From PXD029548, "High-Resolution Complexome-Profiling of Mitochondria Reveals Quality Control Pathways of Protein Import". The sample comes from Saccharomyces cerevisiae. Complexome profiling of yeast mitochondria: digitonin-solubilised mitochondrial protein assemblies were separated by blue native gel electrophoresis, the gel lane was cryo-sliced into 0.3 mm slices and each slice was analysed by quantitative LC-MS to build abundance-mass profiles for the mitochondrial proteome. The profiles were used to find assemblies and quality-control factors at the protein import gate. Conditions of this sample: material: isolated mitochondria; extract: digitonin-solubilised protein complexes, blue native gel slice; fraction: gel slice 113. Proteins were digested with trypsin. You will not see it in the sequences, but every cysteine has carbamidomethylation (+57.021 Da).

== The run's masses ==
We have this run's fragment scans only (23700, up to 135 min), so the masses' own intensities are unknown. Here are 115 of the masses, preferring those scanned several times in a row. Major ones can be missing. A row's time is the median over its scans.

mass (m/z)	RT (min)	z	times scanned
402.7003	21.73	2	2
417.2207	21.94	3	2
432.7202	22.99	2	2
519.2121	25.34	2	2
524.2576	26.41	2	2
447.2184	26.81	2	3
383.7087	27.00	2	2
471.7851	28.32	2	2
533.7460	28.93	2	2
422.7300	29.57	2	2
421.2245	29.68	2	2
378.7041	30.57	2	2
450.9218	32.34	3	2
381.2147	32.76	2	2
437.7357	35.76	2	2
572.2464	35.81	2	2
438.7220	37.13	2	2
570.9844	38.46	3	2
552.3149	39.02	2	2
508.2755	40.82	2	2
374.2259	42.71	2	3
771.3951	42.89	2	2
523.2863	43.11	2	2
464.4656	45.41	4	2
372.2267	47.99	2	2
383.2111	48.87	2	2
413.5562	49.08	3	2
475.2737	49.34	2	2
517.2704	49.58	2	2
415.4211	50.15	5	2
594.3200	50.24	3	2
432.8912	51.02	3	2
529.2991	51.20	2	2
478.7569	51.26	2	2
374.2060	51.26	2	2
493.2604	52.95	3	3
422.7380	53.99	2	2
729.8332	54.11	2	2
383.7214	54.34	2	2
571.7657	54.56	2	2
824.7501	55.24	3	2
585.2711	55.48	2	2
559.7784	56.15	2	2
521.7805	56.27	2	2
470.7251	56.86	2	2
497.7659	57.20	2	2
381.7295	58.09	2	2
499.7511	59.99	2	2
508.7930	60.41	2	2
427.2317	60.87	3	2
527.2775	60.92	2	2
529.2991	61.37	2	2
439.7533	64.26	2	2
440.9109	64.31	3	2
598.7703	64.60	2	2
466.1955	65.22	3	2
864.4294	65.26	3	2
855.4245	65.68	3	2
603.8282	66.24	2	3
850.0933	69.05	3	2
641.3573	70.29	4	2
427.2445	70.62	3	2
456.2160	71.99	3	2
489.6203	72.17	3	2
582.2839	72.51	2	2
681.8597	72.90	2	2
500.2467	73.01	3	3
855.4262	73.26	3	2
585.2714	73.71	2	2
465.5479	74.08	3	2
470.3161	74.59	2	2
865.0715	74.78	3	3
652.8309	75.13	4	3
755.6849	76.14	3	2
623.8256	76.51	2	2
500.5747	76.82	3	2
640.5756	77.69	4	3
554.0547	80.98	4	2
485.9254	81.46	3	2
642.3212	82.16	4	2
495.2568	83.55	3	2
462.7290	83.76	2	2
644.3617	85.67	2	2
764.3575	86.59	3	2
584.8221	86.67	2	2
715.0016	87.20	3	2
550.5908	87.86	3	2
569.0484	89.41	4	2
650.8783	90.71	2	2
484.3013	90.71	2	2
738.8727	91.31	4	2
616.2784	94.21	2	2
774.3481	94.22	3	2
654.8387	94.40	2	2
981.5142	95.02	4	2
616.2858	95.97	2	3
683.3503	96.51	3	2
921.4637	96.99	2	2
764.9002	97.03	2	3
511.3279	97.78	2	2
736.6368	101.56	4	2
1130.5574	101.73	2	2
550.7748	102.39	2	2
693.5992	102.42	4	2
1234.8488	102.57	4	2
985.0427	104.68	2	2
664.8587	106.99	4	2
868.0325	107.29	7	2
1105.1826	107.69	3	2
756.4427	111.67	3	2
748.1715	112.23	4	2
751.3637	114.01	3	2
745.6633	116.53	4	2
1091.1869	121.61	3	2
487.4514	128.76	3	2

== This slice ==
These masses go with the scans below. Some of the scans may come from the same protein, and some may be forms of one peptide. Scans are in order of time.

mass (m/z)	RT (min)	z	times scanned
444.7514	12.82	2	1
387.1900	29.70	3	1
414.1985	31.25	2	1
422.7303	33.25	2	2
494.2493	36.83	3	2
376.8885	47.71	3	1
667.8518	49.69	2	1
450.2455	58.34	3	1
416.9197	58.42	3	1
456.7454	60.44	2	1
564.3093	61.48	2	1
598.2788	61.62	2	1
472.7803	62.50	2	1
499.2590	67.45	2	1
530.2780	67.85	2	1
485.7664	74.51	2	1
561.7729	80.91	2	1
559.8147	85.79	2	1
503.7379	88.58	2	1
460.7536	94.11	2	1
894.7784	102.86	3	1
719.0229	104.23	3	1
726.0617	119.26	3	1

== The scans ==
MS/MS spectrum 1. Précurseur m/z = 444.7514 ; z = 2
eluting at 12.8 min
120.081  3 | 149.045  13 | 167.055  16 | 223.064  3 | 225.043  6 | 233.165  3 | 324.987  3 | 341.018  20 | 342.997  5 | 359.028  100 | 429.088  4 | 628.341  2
Top candidate: FIESHKK
P(correct): 0.60
From: Dolichyl-phosphate-mannose--protein mannosyltransferase 1 (PMT1, P33775), if the peptide is right
Annotated peaks:
120.081  3 imm F | 149.045  13 ? | 167.055  16 ? | 223.064  3 ? | 225.043  6 ? | 233.165  3 a2 | 324.987  3 ? | 341.018  20 ? | 342.997  5 ? | 359.028  100 ? | 429.088  4 ? | 628.341  2 y5

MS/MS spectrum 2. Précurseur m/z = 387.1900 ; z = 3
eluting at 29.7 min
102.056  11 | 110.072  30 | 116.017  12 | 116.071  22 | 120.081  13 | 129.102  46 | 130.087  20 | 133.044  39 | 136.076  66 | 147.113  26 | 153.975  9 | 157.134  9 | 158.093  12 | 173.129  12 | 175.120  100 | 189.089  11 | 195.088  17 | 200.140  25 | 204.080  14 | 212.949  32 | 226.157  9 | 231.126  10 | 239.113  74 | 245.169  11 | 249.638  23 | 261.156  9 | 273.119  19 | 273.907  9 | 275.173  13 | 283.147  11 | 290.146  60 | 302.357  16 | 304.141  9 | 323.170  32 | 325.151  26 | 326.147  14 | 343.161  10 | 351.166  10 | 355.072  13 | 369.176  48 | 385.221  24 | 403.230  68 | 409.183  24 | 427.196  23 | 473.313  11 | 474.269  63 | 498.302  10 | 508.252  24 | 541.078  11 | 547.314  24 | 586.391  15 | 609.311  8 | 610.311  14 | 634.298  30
Top candidate: STHTVCAIDR
P(correct): 0.99
From: ATPase expression protein 2, mitochondrial (AEP2, P22136)
Annotated peaks:
102.056  11 ? | 110.072  30 imm H | 116.017  12 ? | 116.071  22 ? | 120.081  13 ? | 129.102  46 ? | 130.087  20 ? | 133.044  39 imm C(cam) | 136.076  66 ? | 147.113  26 ? | 153.975  9 ? | 157.134  9 ? | 158.093  12 y1-NH3 | 173.129  12 ? | 175.120  100 y1 | 189.089  11 b2 | 195.088  17 ? | 200.140  25 ? | 204.080  14 ? | 212.949  32 ? | 226.157  9 ? | 231.126  10 ? | 239.113  74 ? | 245.169  11 ? | 249.638  23 ? | 261.156  9 ? | 273.119  19 y2-NH3 | 273.907  9 ? | 275.173  13 ? | 283.147  11 ? | 290.146  60 y2 | 302.357  16 ? | 304.141  9 ? | 323.170  32 ? | 325.151  26 ? | 326.147  14 b3 | 343.161  10 ? | 351.166  10 ? | 355.072  13 ? | 369.176  48 ? | 385.221  24 y3-H2O | 403.230  68 y3 | 409.183  24 b4-H2O | 427.196  23 b4 | 473.313  11 ? | 474.269  63 y4 | 498.302  10 ? | 508.252  24 b5-H2O | 541.078  11 ? | 547.314  24 ? | 586.391  15 ? | 609.311  8 ? | 610.311  14 ? | 634.298  30 y5

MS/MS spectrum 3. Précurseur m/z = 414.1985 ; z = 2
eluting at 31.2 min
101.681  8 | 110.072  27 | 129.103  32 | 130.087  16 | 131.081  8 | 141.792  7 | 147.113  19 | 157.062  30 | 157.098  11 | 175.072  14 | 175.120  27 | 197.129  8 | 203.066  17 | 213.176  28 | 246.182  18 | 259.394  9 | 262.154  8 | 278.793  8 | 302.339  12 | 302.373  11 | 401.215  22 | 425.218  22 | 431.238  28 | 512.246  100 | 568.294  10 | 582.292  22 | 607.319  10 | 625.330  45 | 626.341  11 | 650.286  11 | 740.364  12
Top candidate: SDISYSR
P(correct): 0.99
From: Kynurenine 3-monooxygenase (BNA4, P38169)
Annotated peaks:
101.681  8 ? | 110.072  27 ? | 129.103  32 ? | 130.087  16 ? | 131.081  8 ? | 141.792  7 ? | 147.113  19 ? | 157.062  30 ? | 157.098  11 ? | 175.072  14 a2 | 175.120  27 y1 | 197.129  8 ? | 203.066  17 b2 | 213.176  28 ? | 246.182  18 ? | 259.394  9 ? | 262.154  8 y2 | 278.793  8 ? | 302.339  12 ? | 302.373  11 ? | 401.215  22 ? | 425.218  22 y3 | 431.238  28 ? | 512.246  100 y4 | 568.294  10 ? | 582.292  22 ? | 607.319  10 y5-H2O | 625.330  45 y5 | 626.341  11 ? | 650.286  11 ? | 740.364  12 y6

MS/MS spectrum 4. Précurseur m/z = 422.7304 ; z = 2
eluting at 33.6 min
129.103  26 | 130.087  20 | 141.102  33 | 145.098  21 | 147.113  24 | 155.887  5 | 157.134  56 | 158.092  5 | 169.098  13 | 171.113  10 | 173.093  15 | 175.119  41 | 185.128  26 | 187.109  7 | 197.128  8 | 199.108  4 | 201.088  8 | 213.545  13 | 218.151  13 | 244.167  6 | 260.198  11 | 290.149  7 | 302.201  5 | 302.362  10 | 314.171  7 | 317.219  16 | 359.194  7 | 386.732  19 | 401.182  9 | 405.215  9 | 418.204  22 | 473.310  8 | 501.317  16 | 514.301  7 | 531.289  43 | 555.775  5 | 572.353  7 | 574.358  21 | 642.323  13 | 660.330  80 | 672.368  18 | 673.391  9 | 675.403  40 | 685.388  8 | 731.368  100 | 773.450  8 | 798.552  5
Top candidate: IAEIQDR
P(correct): 0.99
From: Heat shock protein 78, mitochondrial (HSP78, P33416)
Annotated peaks:
129.103  26 ? | 130.087  20 ? | 141.102  33 ? | 145.098  21 ? | 147.113  24 ? | 155.887  5 ? | 157.134  56 a2 | 158.092  5 y1-NH3 | 169.098  13 ? | 171.113  10 ? | 173.093  15 int(AE-CO) | 175.119  41 y1 | 185.128  26 b2 | 187.109  7 ? | 197.128  8 ? | 199.108  4 ? | 201.088  8 int(AE) | 213.545  13 ? | 218.151  13 ? | 244.167  6 ? | 260.198  11 ? | 290.149  7 y2 | 302.201  5 ? | 302.362  10 ? | 314.171  7 b3 | 317.219  16 ? | 359.194  7 ? | 386.732  19 ? | 401.182  9 y3-NH3 | 405.215  9 ? | 418.204  22 y3 | 473.310  8 ? | 501.317  16 ? | 514.301  7 ? | 531.289  43 y4 | 555.775  5 ? | 572.353  7 ? | 574.358  21 ? | 642.323  13 y5-H2O | 660.330  80 y5 | 672.368  18 ? | 673.391  9 ? | 675.403  40 ? | 685.388  8 ? | 731.368  100 y6 | 773.450  8 ? | 798.552  5 ?

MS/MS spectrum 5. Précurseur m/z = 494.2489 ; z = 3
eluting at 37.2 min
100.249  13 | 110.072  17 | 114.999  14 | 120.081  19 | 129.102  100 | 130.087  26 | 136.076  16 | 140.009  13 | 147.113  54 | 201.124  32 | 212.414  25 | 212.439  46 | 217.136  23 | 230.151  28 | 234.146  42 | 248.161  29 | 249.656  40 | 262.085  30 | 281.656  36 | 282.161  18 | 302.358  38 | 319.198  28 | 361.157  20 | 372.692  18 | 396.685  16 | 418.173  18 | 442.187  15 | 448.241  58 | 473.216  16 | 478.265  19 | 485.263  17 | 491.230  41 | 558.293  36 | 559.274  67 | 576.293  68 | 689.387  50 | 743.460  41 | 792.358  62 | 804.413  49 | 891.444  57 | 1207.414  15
Top candidate: TKNM(ox)VSDIQEATK
P(correct): 0.99
From: Alcohol dehydrogenase 3, mitochondrial (ADH3, P07246)
Annotated peaks:
100.249  13 ? | 110.072  17 ? | 114.999  14 ? | 120.081  19 ? | 129.102  100 y1-H2O | 130.087  26 y1-NH3 | 136.076  16 ? | 140.009  13 ? | 147.113  54 y1 | 201.124  32 ? | 212.414  25 ? | 212.439  46 ? | 217.136  23 ? | 230.151  28 b2 | 234.146  42 ? | 248.161  29 y2 | 249.656  40 ? | 262.085  30 int(NM(ox)) | 281.656  36 ? | 282.161  18 ? | 302.358  38 ? | 319.198  28 y3 | 361.157  20 int(NM(ox)V) | 372.692  18 ? | 396.685  16 b7^2 | 418.173  18 ? | 442.187  15 ? | 448.241  58 y4 | 473.216  16 b4-H2O | 478.265  19 ? | 485.263  17 ? | 491.230  41 b4 | 558.293  36 y5-H2O | 559.274  67 y5-NH3 | 576.293  68 ? | 689.387  50 y6 | 743.460  41 ? | 792.358  62 b7 | 804.413  49 y7 | 891.444  57 y8 | 1207.414  15 ?

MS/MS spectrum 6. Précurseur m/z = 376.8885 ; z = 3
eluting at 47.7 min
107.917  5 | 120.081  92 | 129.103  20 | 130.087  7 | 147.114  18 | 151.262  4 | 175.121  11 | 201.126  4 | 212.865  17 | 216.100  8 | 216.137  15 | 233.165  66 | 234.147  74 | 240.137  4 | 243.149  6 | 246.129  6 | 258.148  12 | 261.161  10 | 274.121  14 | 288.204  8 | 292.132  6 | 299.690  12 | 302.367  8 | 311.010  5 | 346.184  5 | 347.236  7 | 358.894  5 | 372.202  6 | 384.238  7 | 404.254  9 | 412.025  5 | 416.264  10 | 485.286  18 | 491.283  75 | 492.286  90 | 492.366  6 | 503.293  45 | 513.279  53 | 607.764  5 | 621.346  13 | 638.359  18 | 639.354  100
Top candidate: IRNELSQLR
P(correct): 0.90
From: Assembly factor CBP4 (CBP4, P37267)
Annotated peaks:
107.917  5 ? | 120.081  92 ? | 129.103  20 ? | 130.087  7 ? | 147.114  18 ? | 151.262  4 ? | 175.121  11 y1 | 201.126  4 ? | 212.865  17 ? | 216.100  8 ? | 216.137  15 ? | 233.165  66 ? | 234.147  74 ? | 240.137  4 ? | 243.149  6 y4-H2O^2 | 246.129  6 ? | 258.148  12 ? | 261.161  10 ? | 274.121  14 ? | 288.204  8 y2 | 292.132  6 ? | 299.690  12 y5-H2O^2 | 302.367  8 ? | 311.010  5 ? | 346.184  5 ? | 347.236  7 ? | 358.894  5 ? | 372.202  6 ? | 384.238  7 b3 | 404.254  9 ? | 412.025  5 ? | 416.264  10 y3 | 485.286  18 y4-H2O | 491.283  75 ? | 492.286  90 ? | 492.366  6 ? | 503.293  45 y4 | 513.279  53 b4 | 607.764  5 ? | 621.346  13 ? | 638.359  18 ? | 639.354  100 ?

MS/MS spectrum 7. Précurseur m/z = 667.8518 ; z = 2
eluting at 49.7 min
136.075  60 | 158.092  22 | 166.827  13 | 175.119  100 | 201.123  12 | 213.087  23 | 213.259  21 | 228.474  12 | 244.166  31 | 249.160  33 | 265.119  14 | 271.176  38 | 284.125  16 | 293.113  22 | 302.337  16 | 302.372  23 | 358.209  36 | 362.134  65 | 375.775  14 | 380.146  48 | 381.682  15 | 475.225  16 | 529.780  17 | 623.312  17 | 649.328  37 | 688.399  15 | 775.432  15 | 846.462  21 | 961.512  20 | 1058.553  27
Top candidate: no reliable match

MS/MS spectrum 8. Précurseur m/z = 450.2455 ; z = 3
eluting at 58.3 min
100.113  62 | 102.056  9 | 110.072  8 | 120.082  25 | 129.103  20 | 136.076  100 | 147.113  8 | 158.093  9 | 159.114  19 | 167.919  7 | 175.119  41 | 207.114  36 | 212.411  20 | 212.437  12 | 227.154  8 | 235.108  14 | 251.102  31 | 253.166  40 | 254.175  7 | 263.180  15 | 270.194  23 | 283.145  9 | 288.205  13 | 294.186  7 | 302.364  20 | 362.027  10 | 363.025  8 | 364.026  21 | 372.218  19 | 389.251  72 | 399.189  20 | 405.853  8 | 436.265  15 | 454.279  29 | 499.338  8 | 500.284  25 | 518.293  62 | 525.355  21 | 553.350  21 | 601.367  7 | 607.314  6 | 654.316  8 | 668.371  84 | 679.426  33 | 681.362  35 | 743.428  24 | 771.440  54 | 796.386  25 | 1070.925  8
Top candidate: LRPSVDYETLR
P(correct): 0.99
From: ATPase expression protein 2, mitochondrial (AEP2, P22136)
Annotated peaks:
100.113  62 ? | 102.056  9 imm E | 110.072  8 ? | 120.082  25 ? | 129.103  20 ? | 136.076  100 imm Y | 147.113  8 ? | 158.093  9 y1-NH3 | 159.114  19 ? | 167.919  7 ? | 175.119  41 y1 | 207.114  36 ? | 212.411  20 ? | 212.437  12 ? | 227.154  8 ? | 235.108  14 ? | 251.102  31 ? | 253.166  40 b2-NH3 | 254.175  7 ? | 263.180  15 ? | 270.194  23 b2 | 283.145  9 ? | 288.205  13 y2 | 294.186  7 ? | 302.364  20 ? | 362.027  10 ? | 363.025  8 ? | 364.026  21 ? | 372.218  19 y3-NH3 | 389.251  72 y3 | 399.189  20 int(PSVD) | 405.853  8 ? | 436.265  15 b4-H2O | 454.279  29 b4 | 499.338  8 ? | 500.284  25 y4-H2O | 518.293  62 y4 | 525.355  21 a5 | 553.350  21 b5 | 601.367  7 ? | 607.314  6 ? | 654.316  8 ? | 668.371  84 b6 | 679.426  33 ? | 681.362  35 y5 | 743.428  24 ? | 771.440  54 ? | 796.386  25 y6 | 1070.925  8 ?

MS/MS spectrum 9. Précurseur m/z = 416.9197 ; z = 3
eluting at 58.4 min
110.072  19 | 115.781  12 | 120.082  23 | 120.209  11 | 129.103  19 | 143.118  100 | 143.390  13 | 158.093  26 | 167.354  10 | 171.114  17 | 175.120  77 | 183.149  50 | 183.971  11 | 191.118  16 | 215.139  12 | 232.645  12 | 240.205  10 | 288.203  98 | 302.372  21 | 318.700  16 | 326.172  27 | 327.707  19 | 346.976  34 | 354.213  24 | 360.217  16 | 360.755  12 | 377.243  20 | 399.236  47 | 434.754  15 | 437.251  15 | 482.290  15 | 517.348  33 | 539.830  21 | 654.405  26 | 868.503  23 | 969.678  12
Top candidate: GIPIDVHTLKR
P(correct): 0.99
From: ATPase expression protein 2, mitochondrial (AEP2, P22136)
Annotated peaks:
110.072  19 imm H | 115.781  12 ? | 120.082  23 ? | 120.209  11 ? | 129.103  19 ? | 143.118  100 a2 | 143.390  13 ? | 158.093  26 y1-NH3 | 167.354  10 ? | 171.114  17 b2 | 175.120  77 y1 | 183.149  50 ? | 183.971  11 ? | 191.118  16 ? | 215.139  12 int(TL) | 232.645  12 ? | 240.205  10 ? | 288.203  98 ? | 302.372  21 ? | 318.700  16 y5-H2O^2 | 326.172  27 int(PID) | 327.707  19 y5^2 | 346.976  34 ? | 354.213  24 ? | 360.217  16 y9^3 | 360.755  12 ? | 377.243  20 y6^2 | 399.236  47 ? | 434.754  15 y7^2 | 437.251  15 ? | 482.290  15 y8-H2O^2 | 517.348  33 y4 | 539.830  21 y9^2 | 654.405  26 y5 | 868.503  23 y7 | 969.678  12 ?

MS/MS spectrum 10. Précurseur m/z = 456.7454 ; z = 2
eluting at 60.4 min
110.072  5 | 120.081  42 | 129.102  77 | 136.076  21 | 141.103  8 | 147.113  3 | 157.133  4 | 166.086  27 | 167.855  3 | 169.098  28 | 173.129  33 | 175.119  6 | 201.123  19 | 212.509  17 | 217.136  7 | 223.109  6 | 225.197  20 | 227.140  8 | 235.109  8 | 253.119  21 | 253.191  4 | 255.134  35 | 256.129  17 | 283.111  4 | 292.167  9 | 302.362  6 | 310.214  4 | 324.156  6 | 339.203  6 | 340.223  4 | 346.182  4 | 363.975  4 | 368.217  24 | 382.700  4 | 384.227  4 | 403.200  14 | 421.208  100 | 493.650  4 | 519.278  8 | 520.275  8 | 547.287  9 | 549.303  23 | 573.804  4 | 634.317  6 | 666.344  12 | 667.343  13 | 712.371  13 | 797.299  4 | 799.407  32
Top candidate: ISYKPASF
P(correct): 0.99
From: Dolichyl-phosphate-mannose--protein mannosyltransferase 1 (PMT1, P33775)
Annotated peaks:
110.072  5 ? | 120.081  42 imm F | 129.102  77 ? | 136.076  21 imm Y | 141.103  8 int(PA-CO) | 147.113  3 ? | 157.133  4 ? | 166.086  27 y1 | 167.855  3 ? | 169.098  28 int(PA) | 173.129  33 a2 | 175.119  6 ? | 201.123  19 b2 | 212.509  17 ? | 217.136  7 ? | 223.109  6 ? | 225.197  20 ? | 227.140  8 ? | 235.109  8 y2-H2O | 253.119  21 y2 | 253.191  4 ? | 255.134  35 ? | 256.129  17 int(PAS) | 283.111  4 ? | 292.167  9 int(YK) | 302.362  6 ? | 310.214  4 ? | 324.156  6 y3 | 339.203  6 ? | 340.223  4 ? | 346.182  4 ? | 363.975  4 ? | 368.217  24 ? | 382.700  4 ? | 384.227  4 int(KPAS) | 403.200  14 y4-H2O | 421.208  100 y4 | 493.650  4 ? | 519.278  8 ? | 520.275  8 ? | 547.287  9 ? | 549.303  23 y5 | 573.804  4 ? | 634.317  6 ? | 666.344  12 ? | 667.343  13 ? | 712.371  13 y6 | 797.299  4 ? | 799.407  32 y7

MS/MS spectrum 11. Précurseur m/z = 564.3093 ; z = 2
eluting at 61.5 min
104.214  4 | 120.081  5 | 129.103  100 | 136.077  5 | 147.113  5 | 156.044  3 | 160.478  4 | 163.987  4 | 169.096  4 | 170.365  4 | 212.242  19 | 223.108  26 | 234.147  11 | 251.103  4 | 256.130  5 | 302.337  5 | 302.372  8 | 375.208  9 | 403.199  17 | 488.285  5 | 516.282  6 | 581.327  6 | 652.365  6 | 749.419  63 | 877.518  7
Top candidate: SYKPASFISK
P(correct): 0.99
From: Dolichyl-phosphate-mannose--protein mannosyltransferase 1 (PMT1, P33775)
Annotated peaks:
104.214  4 ? | 120.081  5 imm F | 129.103  100 y1-H2O | 136.077  5 imm Y | 147.113  5 y1 | 156.044  3 ? | 160.478  4 ? | 163.987  4 ? | 169.096  4 int(PA) | 170.365  4 ? | 212.242  19 ? | 223.108  26 a2 | 234.147  11 y2 | 251.103  4 b2 | 256.130  5 int(PAS) | 302.337  5 ? | 302.372  8 ? | 375.208  9 y7^2 | 403.199  17 int(PASF) | 488.285  5 ? | 516.282  6 int(PASFI) | 581.327  6 y5 | 652.365  6 y6 | 749.419  63 y7 | 877.518  7 y8

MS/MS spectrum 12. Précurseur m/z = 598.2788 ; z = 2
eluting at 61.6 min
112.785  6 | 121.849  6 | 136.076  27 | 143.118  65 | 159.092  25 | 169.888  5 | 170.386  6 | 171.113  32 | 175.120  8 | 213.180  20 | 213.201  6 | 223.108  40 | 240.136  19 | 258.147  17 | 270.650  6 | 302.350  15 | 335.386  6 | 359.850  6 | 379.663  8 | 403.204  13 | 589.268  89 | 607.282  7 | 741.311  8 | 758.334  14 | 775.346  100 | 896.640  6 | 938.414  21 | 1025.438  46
Top candidate: GISYWGENNR
P(correct): 0.99
From: Dolichyl-phosphate-mannose--protein mannosyltransferase 1 (PMT1, P33775)
Annotated peaks:
112.785  6 ? | 121.849  6 ? | 136.076  27 imm Y | 143.118  65 a2 | 159.092  25 imm W | 169.888  5 ? | 170.386  6 ? | 171.113  32 b2 | 175.120  8 y1 | 213.180  20 ? | 213.201  6 ? | 223.108  40 ? | 240.136  19 b3-H2O | 258.147  17 b3 | 270.650  6 ? | 302.350  15 ? | 335.386  6 ? | 359.850  6 ? | 379.663  8 y6-NH3^2 | 403.204  13 y3 | 589.268  89 y5 | 607.282  7 b5 | 741.311  8 ? | 758.334  14 y6-NH3 | 775.346  100 y6 | 896.640  6 ? | 938.414  21 y7 | 1025.438  46 y8

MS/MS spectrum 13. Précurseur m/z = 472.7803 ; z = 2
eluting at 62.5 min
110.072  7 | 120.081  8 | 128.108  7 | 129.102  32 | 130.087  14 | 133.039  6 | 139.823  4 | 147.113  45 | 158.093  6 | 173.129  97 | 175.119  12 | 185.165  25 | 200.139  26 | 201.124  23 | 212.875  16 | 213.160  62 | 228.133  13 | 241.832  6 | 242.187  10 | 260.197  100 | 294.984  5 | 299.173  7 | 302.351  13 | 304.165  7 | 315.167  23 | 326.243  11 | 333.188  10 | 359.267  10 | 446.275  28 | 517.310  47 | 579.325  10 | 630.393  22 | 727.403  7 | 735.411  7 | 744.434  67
Top candidate: SINLAISAR
P(correct): 0.99
From: Kynurenine 3-monooxygenase (BNA4, P38169)
Annotated peaks:
110.072  7 ? | 120.081  8 ? | 128.108  7 ? | 129.102  32 ? | 130.087  14 ? | 133.039  6 ? | 139.823  4 ? | 147.113  45 ? | 158.093  6 y1-NH3 | 173.129  97 a2 | 175.119  12 y1 | 185.165  25 ? | 200.139  26 int(IN-CO) | 201.124  23 b2 | 212.875  16 ? | 213.160  62 ? | 228.133  13 int(IN) | 241.832  6 ? | 242.187  10 ? | 260.197  100 ? | 294.984  5 ? | 299.173  7 int(NLA) | 302.351  13 ? | 304.165  7 ? | 315.167  23 b3 | 326.243  11 ? | 333.188  10 y3 | 359.267  10 ? | 446.275  28 y4 | 517.310  47 y5 | 579.325  10 ? | 630.393  22 y6 | 727.403  7 ? | 735.411  7 ? | 744.434  67 y7

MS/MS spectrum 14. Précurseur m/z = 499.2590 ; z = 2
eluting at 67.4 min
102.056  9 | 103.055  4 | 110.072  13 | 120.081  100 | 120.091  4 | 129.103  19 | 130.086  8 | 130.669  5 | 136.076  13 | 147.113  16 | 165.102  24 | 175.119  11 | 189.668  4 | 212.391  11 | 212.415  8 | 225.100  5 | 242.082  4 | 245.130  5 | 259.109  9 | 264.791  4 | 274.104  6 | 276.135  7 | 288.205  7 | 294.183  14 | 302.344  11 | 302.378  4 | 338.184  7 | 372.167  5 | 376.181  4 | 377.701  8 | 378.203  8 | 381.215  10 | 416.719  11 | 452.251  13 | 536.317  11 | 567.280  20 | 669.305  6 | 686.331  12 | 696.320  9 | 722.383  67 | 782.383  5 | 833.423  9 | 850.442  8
Top candidate: FQGETFLR
P(correct): 0.98
From: Altered inheritance of mitochondria protein 32 (AIM32, Q04689)
Annotated peaks:
102.056  9 imm E | 103.055  4 ? | 110.072  13 ? | 120.081  100 imm F | 120.091  4 ? | 129.103  19 ? | 130.086  8 ? | 130.669  5 ? | 136.076  13 ? | 147.113  16 ? | 165.102  24 ? | 175.119  11 y1 | 189.668  4 ? | 212.391  11 ? | 212.415  8 ? | 225.100  5 ? | 242.082  4 ? | 245.130  5 ? | 259.109  9 b2-NH3 | 264.791  4 ? | 274.104  6 ? | 276.135  7 b2 | 288.205  7 y2 | 294.183  14 ? | 302.344  11 ? | 302.378  4 ? | 338.184  7 ? | 372.167  5 ? | 376.181  4 ? | 377.701  8 ? | 378.203  8 ? | 381.215  10 ? | 416.719  11 y7-H2O^2 | 452.251  13 ? | 536.317  11 y4 | 567.280  20 ? | 669.305  6 ? | 686.331  12 ? | 696.320  9 ? | 722.383  67 y6 | 782.383  5 ? | 833.423  9 y7-NH3 | 850.442  8 y7

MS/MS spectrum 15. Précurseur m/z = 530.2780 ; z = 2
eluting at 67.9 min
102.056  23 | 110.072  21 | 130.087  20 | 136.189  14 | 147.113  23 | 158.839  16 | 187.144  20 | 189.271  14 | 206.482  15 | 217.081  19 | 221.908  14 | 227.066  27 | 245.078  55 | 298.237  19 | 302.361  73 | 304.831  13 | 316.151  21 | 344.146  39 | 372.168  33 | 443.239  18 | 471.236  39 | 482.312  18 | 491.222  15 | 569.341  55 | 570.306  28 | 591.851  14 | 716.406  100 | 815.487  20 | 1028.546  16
Top candidate: (fo)-SEVFSHVVK
P(correct): 0.85
From: Alcohol dehydrogenase 3, mitochondrial (ADH3, P07246)
Annotated peaks:
102.056  23 imm E | 110.072  21 imm H | 130.087  20 y1-NH3 | 136.189  14 ? | 147.113  23 y1 | 158.839  16 ? | 187.144  20 ? | 189.271  14 ? | 206.482  15 ? | 217.081  19 a2 | 221.908  14 ? | 227.066  27 b2-H2O | 245.078  55 b2 | 298.237  19 ? | 302.361  73 ? | 304.831  13 ? | 316.151  21 a3 | 344.146  39 b3 | 372.168  33 int(FSH) | 443.239  18 ? | 471.236  39 int(VFSH) | 482.312  18 y4 | 491.222  15 b4 | 569.341  55 y5 | 570.306  28 ? | 591.851  14 ? | 716.406  100 y6 | 815.487  20 y7 | 1028.546  16 ?

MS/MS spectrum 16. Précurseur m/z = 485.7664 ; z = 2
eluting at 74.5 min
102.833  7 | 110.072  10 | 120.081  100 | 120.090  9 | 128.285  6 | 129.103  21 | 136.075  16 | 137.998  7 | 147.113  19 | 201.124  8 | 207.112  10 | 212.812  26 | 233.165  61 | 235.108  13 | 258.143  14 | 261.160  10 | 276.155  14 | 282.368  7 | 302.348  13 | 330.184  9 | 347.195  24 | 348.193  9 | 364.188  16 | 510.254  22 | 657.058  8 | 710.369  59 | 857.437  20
Top candidate: LFSLYAEK
P(correct): 0.99
From: ATPase expression protein 2, mitochondrial (AEP2, P22136)
Annotated peaks:
102.833  7 ? | 110.072  10 ? | 120.081  100 imm F | 120.090  9 ? | 128.285  6 ? | 129.103  21 y1-H2O | 136.075  16 imm Y | 137.998  7 ? | 147.113  19 y1 | 201.124  8 int(SL) | 207.112  10 int(FS-CO) | 212.812  26 ? | 233.165  61 a2 | 235.108  13 int(FS) | 258.143  14 y2-H2O | 261.160  10 b2 | 276.155  14 y2 | 282.368  7 ? | 302.348  13 ? | 330.184  9 b3-H2O | 347.195  24 y3 | 348.193  9 b3 | 364.188  16 int(SLY) | 510.254  22 y4 | 657.058  8 ? | 710.369  59 y6 | 857.437  20 y7

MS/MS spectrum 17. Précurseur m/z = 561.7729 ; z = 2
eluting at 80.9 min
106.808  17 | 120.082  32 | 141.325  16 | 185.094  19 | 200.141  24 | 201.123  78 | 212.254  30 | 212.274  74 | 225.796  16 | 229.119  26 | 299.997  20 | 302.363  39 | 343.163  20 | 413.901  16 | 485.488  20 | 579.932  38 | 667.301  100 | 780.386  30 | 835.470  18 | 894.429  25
Top candidate: DLNIFCANR
P(correct): 0.90
From: ATPase expression protein 2, mitochondrial (AEP2, P22136)
Annotated peaks:
106.808  17 ? | 120.082  32 imm F | 141.325  16 ? | 185.094  19 ? | 200.141  24 ? | 201.123  78 a2 | 212.254  30 ? | 212.274  74 ? | 225.796  16 ? | 229.119  26 b2 | 299.997  20 ? | 302.363  39 ? | 343.163  20 b3 | 413.901  16 ? | 485.488  20 ? | 579.932  38 ? | 667.301  100 y5 | 780.386  30 y6 | 835.470  18 ? | 894.429  25 y7

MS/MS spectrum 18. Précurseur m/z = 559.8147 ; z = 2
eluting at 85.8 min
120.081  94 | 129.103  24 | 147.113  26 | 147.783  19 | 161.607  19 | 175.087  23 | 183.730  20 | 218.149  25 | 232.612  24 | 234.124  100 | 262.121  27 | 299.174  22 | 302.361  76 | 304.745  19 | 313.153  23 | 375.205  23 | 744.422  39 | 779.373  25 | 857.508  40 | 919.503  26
Top candidate: NFIELGQLGK
P(correct): 0.65
From: ATPase expression protein 2, mitochondrial (AEP2, P22136), if the peptide is right
Annotated peaks:
120.081  94 imm F | 129.103  24 y1-H2O | 147.113  26 y1 | 147.783  19 ? | 161.607  19 ? | 175.087  23 ? | 183.730  20 ? | 218.149  25 ? | 232.612  24 ? | 234.124  100 a2 | 262.121  27 b2 | 299.174  22 int(LGQ) | 302.361  76 ? | 304.745  19 ? | 313.153  23 ? | 375.205  23 b3 | 744.422  39 y7 | 779.373  25 ? | 857.508  40 y8 | 919.503  26 ?

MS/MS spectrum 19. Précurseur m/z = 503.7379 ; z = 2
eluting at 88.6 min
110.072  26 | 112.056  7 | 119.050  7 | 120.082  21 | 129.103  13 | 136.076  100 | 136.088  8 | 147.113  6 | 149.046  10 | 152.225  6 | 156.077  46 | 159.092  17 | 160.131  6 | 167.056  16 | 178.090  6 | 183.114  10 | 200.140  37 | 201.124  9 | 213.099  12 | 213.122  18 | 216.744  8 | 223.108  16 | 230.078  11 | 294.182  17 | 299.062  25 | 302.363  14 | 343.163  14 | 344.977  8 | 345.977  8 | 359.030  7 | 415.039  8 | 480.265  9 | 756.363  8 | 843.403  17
Top candidate: YSEFWFK
P(correct): 0.99
From: ATPase expression protein 2, mitochondrial (AEP2, P22136)
Annotated peaks:
110.072  26 ? | 112.056  7 ? | 119.050  7 ? | 120.082  21 imm F | 129.103  13 y1-H2O | 136.076  100 imm Y | 136.088  8 ? | 147.113  6 y1 | 149.046  10 ? | 152.225  6 ? | 156.077  46 ? | 159.092  17 imm W | 160.131  6 ? | 167.056  16 ? | 178.090  6 ? | 183.114  10 ? | 200.140  37 ? | 201.124  9 ? | 213.099  12 ? | 213.122  18 ? | 216.744  8 ? | 223.108  16 a2 | 230.078  11 ? | 294.182  17 y2 | 299.062  25 ? | 302.363  14 ? | 343.163  14 ? | 344.977  8 ? | 345.977  8 ? | 359.030  7 ? | 415.039  8 ? | 480.265  9 y3 | 756.363  8 y5 | 843.403  17 y6

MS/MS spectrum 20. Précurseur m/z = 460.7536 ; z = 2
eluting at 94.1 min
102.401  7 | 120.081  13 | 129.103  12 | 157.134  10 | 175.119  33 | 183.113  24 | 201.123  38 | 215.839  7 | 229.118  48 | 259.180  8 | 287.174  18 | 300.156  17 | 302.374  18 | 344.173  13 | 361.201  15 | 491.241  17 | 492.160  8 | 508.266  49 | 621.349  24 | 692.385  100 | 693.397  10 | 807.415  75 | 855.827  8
Top candidate: LDALFWR
P(correct): 0.99
From: ATPase expression protein 2, mitochondrial (AEP2, P22136)
Annotated peaks:
102.401  7 ? | 120.081  13 imm F | 129.103  12 ? | 157.134  10 ? | 175.119  33 y1 | 183.113  24 ? | 201.123  38 a2 | 215.839  7 ? | 229.118  48 b2 | 259.180  8 ? | 287.174  18 ? | 300.156  17 b3 | 302.374  18 ? | 344.173  13 y2-NH3 | 361.201  15 y2 | 491.241  17 y3-NH3 | 492.160  8 ? | 508.266  49 y3 | 621.349  24 y4 | 692.385  100 y5 | 693.397  10 ? | 807.415  75 y6 | 855.827  8 ?

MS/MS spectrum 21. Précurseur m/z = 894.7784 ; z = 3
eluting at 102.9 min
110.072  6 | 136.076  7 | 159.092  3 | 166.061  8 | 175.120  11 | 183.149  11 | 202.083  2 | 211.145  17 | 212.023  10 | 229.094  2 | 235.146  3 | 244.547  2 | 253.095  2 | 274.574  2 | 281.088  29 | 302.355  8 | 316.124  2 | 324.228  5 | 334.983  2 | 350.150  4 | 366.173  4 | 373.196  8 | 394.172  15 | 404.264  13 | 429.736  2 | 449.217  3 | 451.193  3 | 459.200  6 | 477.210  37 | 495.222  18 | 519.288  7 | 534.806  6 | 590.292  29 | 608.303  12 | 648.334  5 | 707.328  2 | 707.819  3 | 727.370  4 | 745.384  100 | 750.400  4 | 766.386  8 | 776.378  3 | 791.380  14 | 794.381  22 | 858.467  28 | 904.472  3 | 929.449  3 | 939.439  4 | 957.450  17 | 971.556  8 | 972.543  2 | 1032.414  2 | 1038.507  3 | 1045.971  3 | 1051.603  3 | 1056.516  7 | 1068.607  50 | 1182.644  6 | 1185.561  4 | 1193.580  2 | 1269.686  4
Top candidate: (fo)-HDLTLWYVENNSNPLLPEDTKR
P(correct): 0.90
From: Dolichyl-phosphate-mannose--protein mannosyltransferase 1 (PMT1, P33775)
Annotated peaks:
110.072  6 imm H | 136.076  7 imm Y | 159.092  3 imm W | 166.061  8 b1 | 175.120  11 y1 | 183.149  11 int(PL-CO) | 202.083  2 int(NS) | 211.145  17 int(PL) | 212.023  10 ? | 229.094  2 int(NN) | 235.146  3 ? | 244.547  2 ? | 253.095  2 a2 | 274.574  2 ? | 281.088  29 b2 | 302.355  8 ? | 316.124  2 int(NNS) | 324.228  5 int(PLL) | 334.983  2 ? | 350.150  4 int(WY) | 366.173  4 a3 | 373.196  8 y6^2 | 394.172  15 b3 | 404.264  13 y3 | 429.736  2 y7^2 | 449.217  3 int(WYV) | 451.193  3 ? | 459.200  6 ? | 477.210  37 b4-H2O | 495.222  18 b4 | 519.288  7 y4 | 534.806  6 y9^2 | 590.292  29 b5-H2O | 608.303  12 b5 | 648.334  5 y5 | 707.328  2 b11^2 | 707.819  3 ? | 727.370  4 y6-H2O | 745.384  100 y6 | 750.400  4 ? | 766.386  8 a6 | 776.378  3 b6-H2O | 791.380  14 ? | 794.381  22 b6 | 858.467  28 y7 | 904.472  3 ? | 929.449  3 a7 | 939.439  4 b7-H2O | 957.450  17 b7 | 971.556  8 y8 | 972.543  2 ? | 1032.414  2 ? | 1038.507  3 b8-H2O | 1045.971  3 ? | 1051.603  3 ? | 1056.516  7 b8 | 1068.607  50 y9 | 1182.644  6 y10 | 1185.561  4 b9 | 1193.580  2 ? | 1269.686  4 y11

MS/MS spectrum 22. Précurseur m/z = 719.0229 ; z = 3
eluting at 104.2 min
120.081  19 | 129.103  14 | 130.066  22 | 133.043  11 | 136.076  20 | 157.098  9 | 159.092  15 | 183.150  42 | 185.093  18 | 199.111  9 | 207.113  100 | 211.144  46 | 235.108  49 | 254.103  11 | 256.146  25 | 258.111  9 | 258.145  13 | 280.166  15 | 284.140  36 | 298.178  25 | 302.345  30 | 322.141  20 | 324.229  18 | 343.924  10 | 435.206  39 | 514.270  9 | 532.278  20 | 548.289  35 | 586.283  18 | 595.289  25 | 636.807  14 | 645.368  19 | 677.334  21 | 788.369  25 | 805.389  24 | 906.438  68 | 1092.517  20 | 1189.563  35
Top candidate: SFSPIIYGTPWTQELCQK
P(correct): 0.99
From: Dolichyl-phosphate-mannose--protein mannosyltransferase 1 (PMT1, P33775)
Annotated peaks:
120.081  19 imm F | 129.103  14 y1-H2O | 130.066  22 ? | 133.043  11 imm C(cam) | 136.076  20 imm Y | 157.098  9 int(SP-CO) | 159.092  15 imm W | 183.150  42 int(PI-CO) | 185.093  18 int(SP) | 199.111  9 ? | 207.113  100 a2 | 211.144  46 int(PI) | 235.108  49 b2 | 254.103  11 ? | 256.146  25 int(PW-CO) | 258.111  9 int(QE) | 258.145  13 y2-NH3 | 280.166  15 int(SPI-H2O) | 284.140  36 int(PW) | 298.178  25 int(SPI) | 302.345  30 ? | 322.141  20 b3 | 324.229  18 int(PII) | 343.924  10 ? | 435.206  39 y3 | 514.270  9 b5-H2O | 532.278  20 b5 | 548.289  35 y4 | 586.283  18 y9-H2O^2 | 595.289  25 y9^2 | 636.807  14 y10-H2O^2 | 645.368  19 b6 | 677.334  21 y5 | 788.369  25 y6-NH3 | 805.389  24 y6 | 906.438  68 y7 | 1092.517  20 y8 | 1189.563  35 y9

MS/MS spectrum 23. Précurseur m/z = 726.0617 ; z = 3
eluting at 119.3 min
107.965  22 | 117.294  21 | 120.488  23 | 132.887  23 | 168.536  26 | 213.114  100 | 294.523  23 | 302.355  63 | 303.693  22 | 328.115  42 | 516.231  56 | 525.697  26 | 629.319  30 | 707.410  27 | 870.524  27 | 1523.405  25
Top candidate: (ac)-SESVAIIGAGLVGCLAALAFSK
P(correct): 0.60
From: Kynurenine 3-monooxygenase (BNA4, P38169), if the peptide is right
Annotated peaks:
107.965  22 ? | 117.294  21 ? | 120.488  23 ? | 132.887  23 ? | 168.536  26 ? | 213.114  100 ? | 294.523  23 ? | 302.355  63 ? | 303.693  22 ? | 328.115  42 b3-H2O | 516.231  56 b5 | 525.697  26 ? | 629.319  30 b6 | 707.410  27 y7 | 870.524  27 ? | 1523.405  25 ?

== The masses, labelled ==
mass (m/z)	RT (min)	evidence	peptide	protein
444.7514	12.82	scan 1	FIESHKK (uncertain)	PMT1, if the peptide is right
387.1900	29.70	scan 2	STHTVCAIDR	AEP2
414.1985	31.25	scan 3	SDISYSR	BNA4
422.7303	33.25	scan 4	IAEIQDR	HSP78
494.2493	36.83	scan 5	TKNM(ox)VSDIQEATK	ADH3
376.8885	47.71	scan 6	IRNELSQLR	CBP4
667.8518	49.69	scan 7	unknown	-
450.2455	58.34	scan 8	LRPSVDYETLR	AEP2
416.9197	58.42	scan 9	GIPIDVHTLKR	AEP2
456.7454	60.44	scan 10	ISYKPASF	PMT1
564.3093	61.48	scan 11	SYKPASFISK	PMT1
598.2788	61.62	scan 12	GISYWGENNR	PMT1
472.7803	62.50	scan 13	SINLAISAR	BNA4
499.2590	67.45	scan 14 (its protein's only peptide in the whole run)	FQGETFLR	AIM32 (rests on one peptide)
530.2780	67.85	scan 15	(fo)-SEVFSHVVK	ADH3
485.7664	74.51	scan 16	LFSLYAEK	AEP2
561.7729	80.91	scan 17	DLNIFCANR	AEP2
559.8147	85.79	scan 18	NFIELGQLGK (uncertain)	AEP2, if the peptide is right
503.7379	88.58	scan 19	YSEFWFK	AEP2
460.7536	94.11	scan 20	LDALFWR	AEP2
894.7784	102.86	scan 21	(fo)-HDLTLWYVENNSNPLLPEDTKR	PMT1
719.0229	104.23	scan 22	SFSPIIYGTPWTQELCQK	PMT1
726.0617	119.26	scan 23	(ac)-SESVAIIGAGLVGCLAALAFSK (uncertain)	BNA4, if the peptide is right

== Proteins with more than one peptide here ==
- Scans 2, 8, 9, 16, 17, 19 and 20: 7 peptides of ATPase expression protein 2, mitochondrial (AEP2, P22136). These scans cover residues 68-77, 94-104, 166-180, 402-408, 445-455 and 532-540 of its 580 residues. Scan 18 may belong here too.
- Scans 3 and 13: 2 peptides of Kynurenine 3-monooxygenase (BNA4, P38169). These scans cover residues 49-57 and 415-421 of its 460 residues. Scan 23 may belong here too.
- Scans 5 and 15: 2 peptides of Alcohol dehydrogenase 3, mitochondrial (ADH3, P07246). These scans cover residues 252-264 and 306-314 of its 375 residues.
- Scans 10, 11, 12, 21 and 22: 5 peptides of Dolichyl-phosphate-mannose--protein mannosyltransferase 1 (PMT1, P33775). These scans cover residues 504-536, 570-579 and 703-720 of its 817 residues. Scan 1 may belong here too.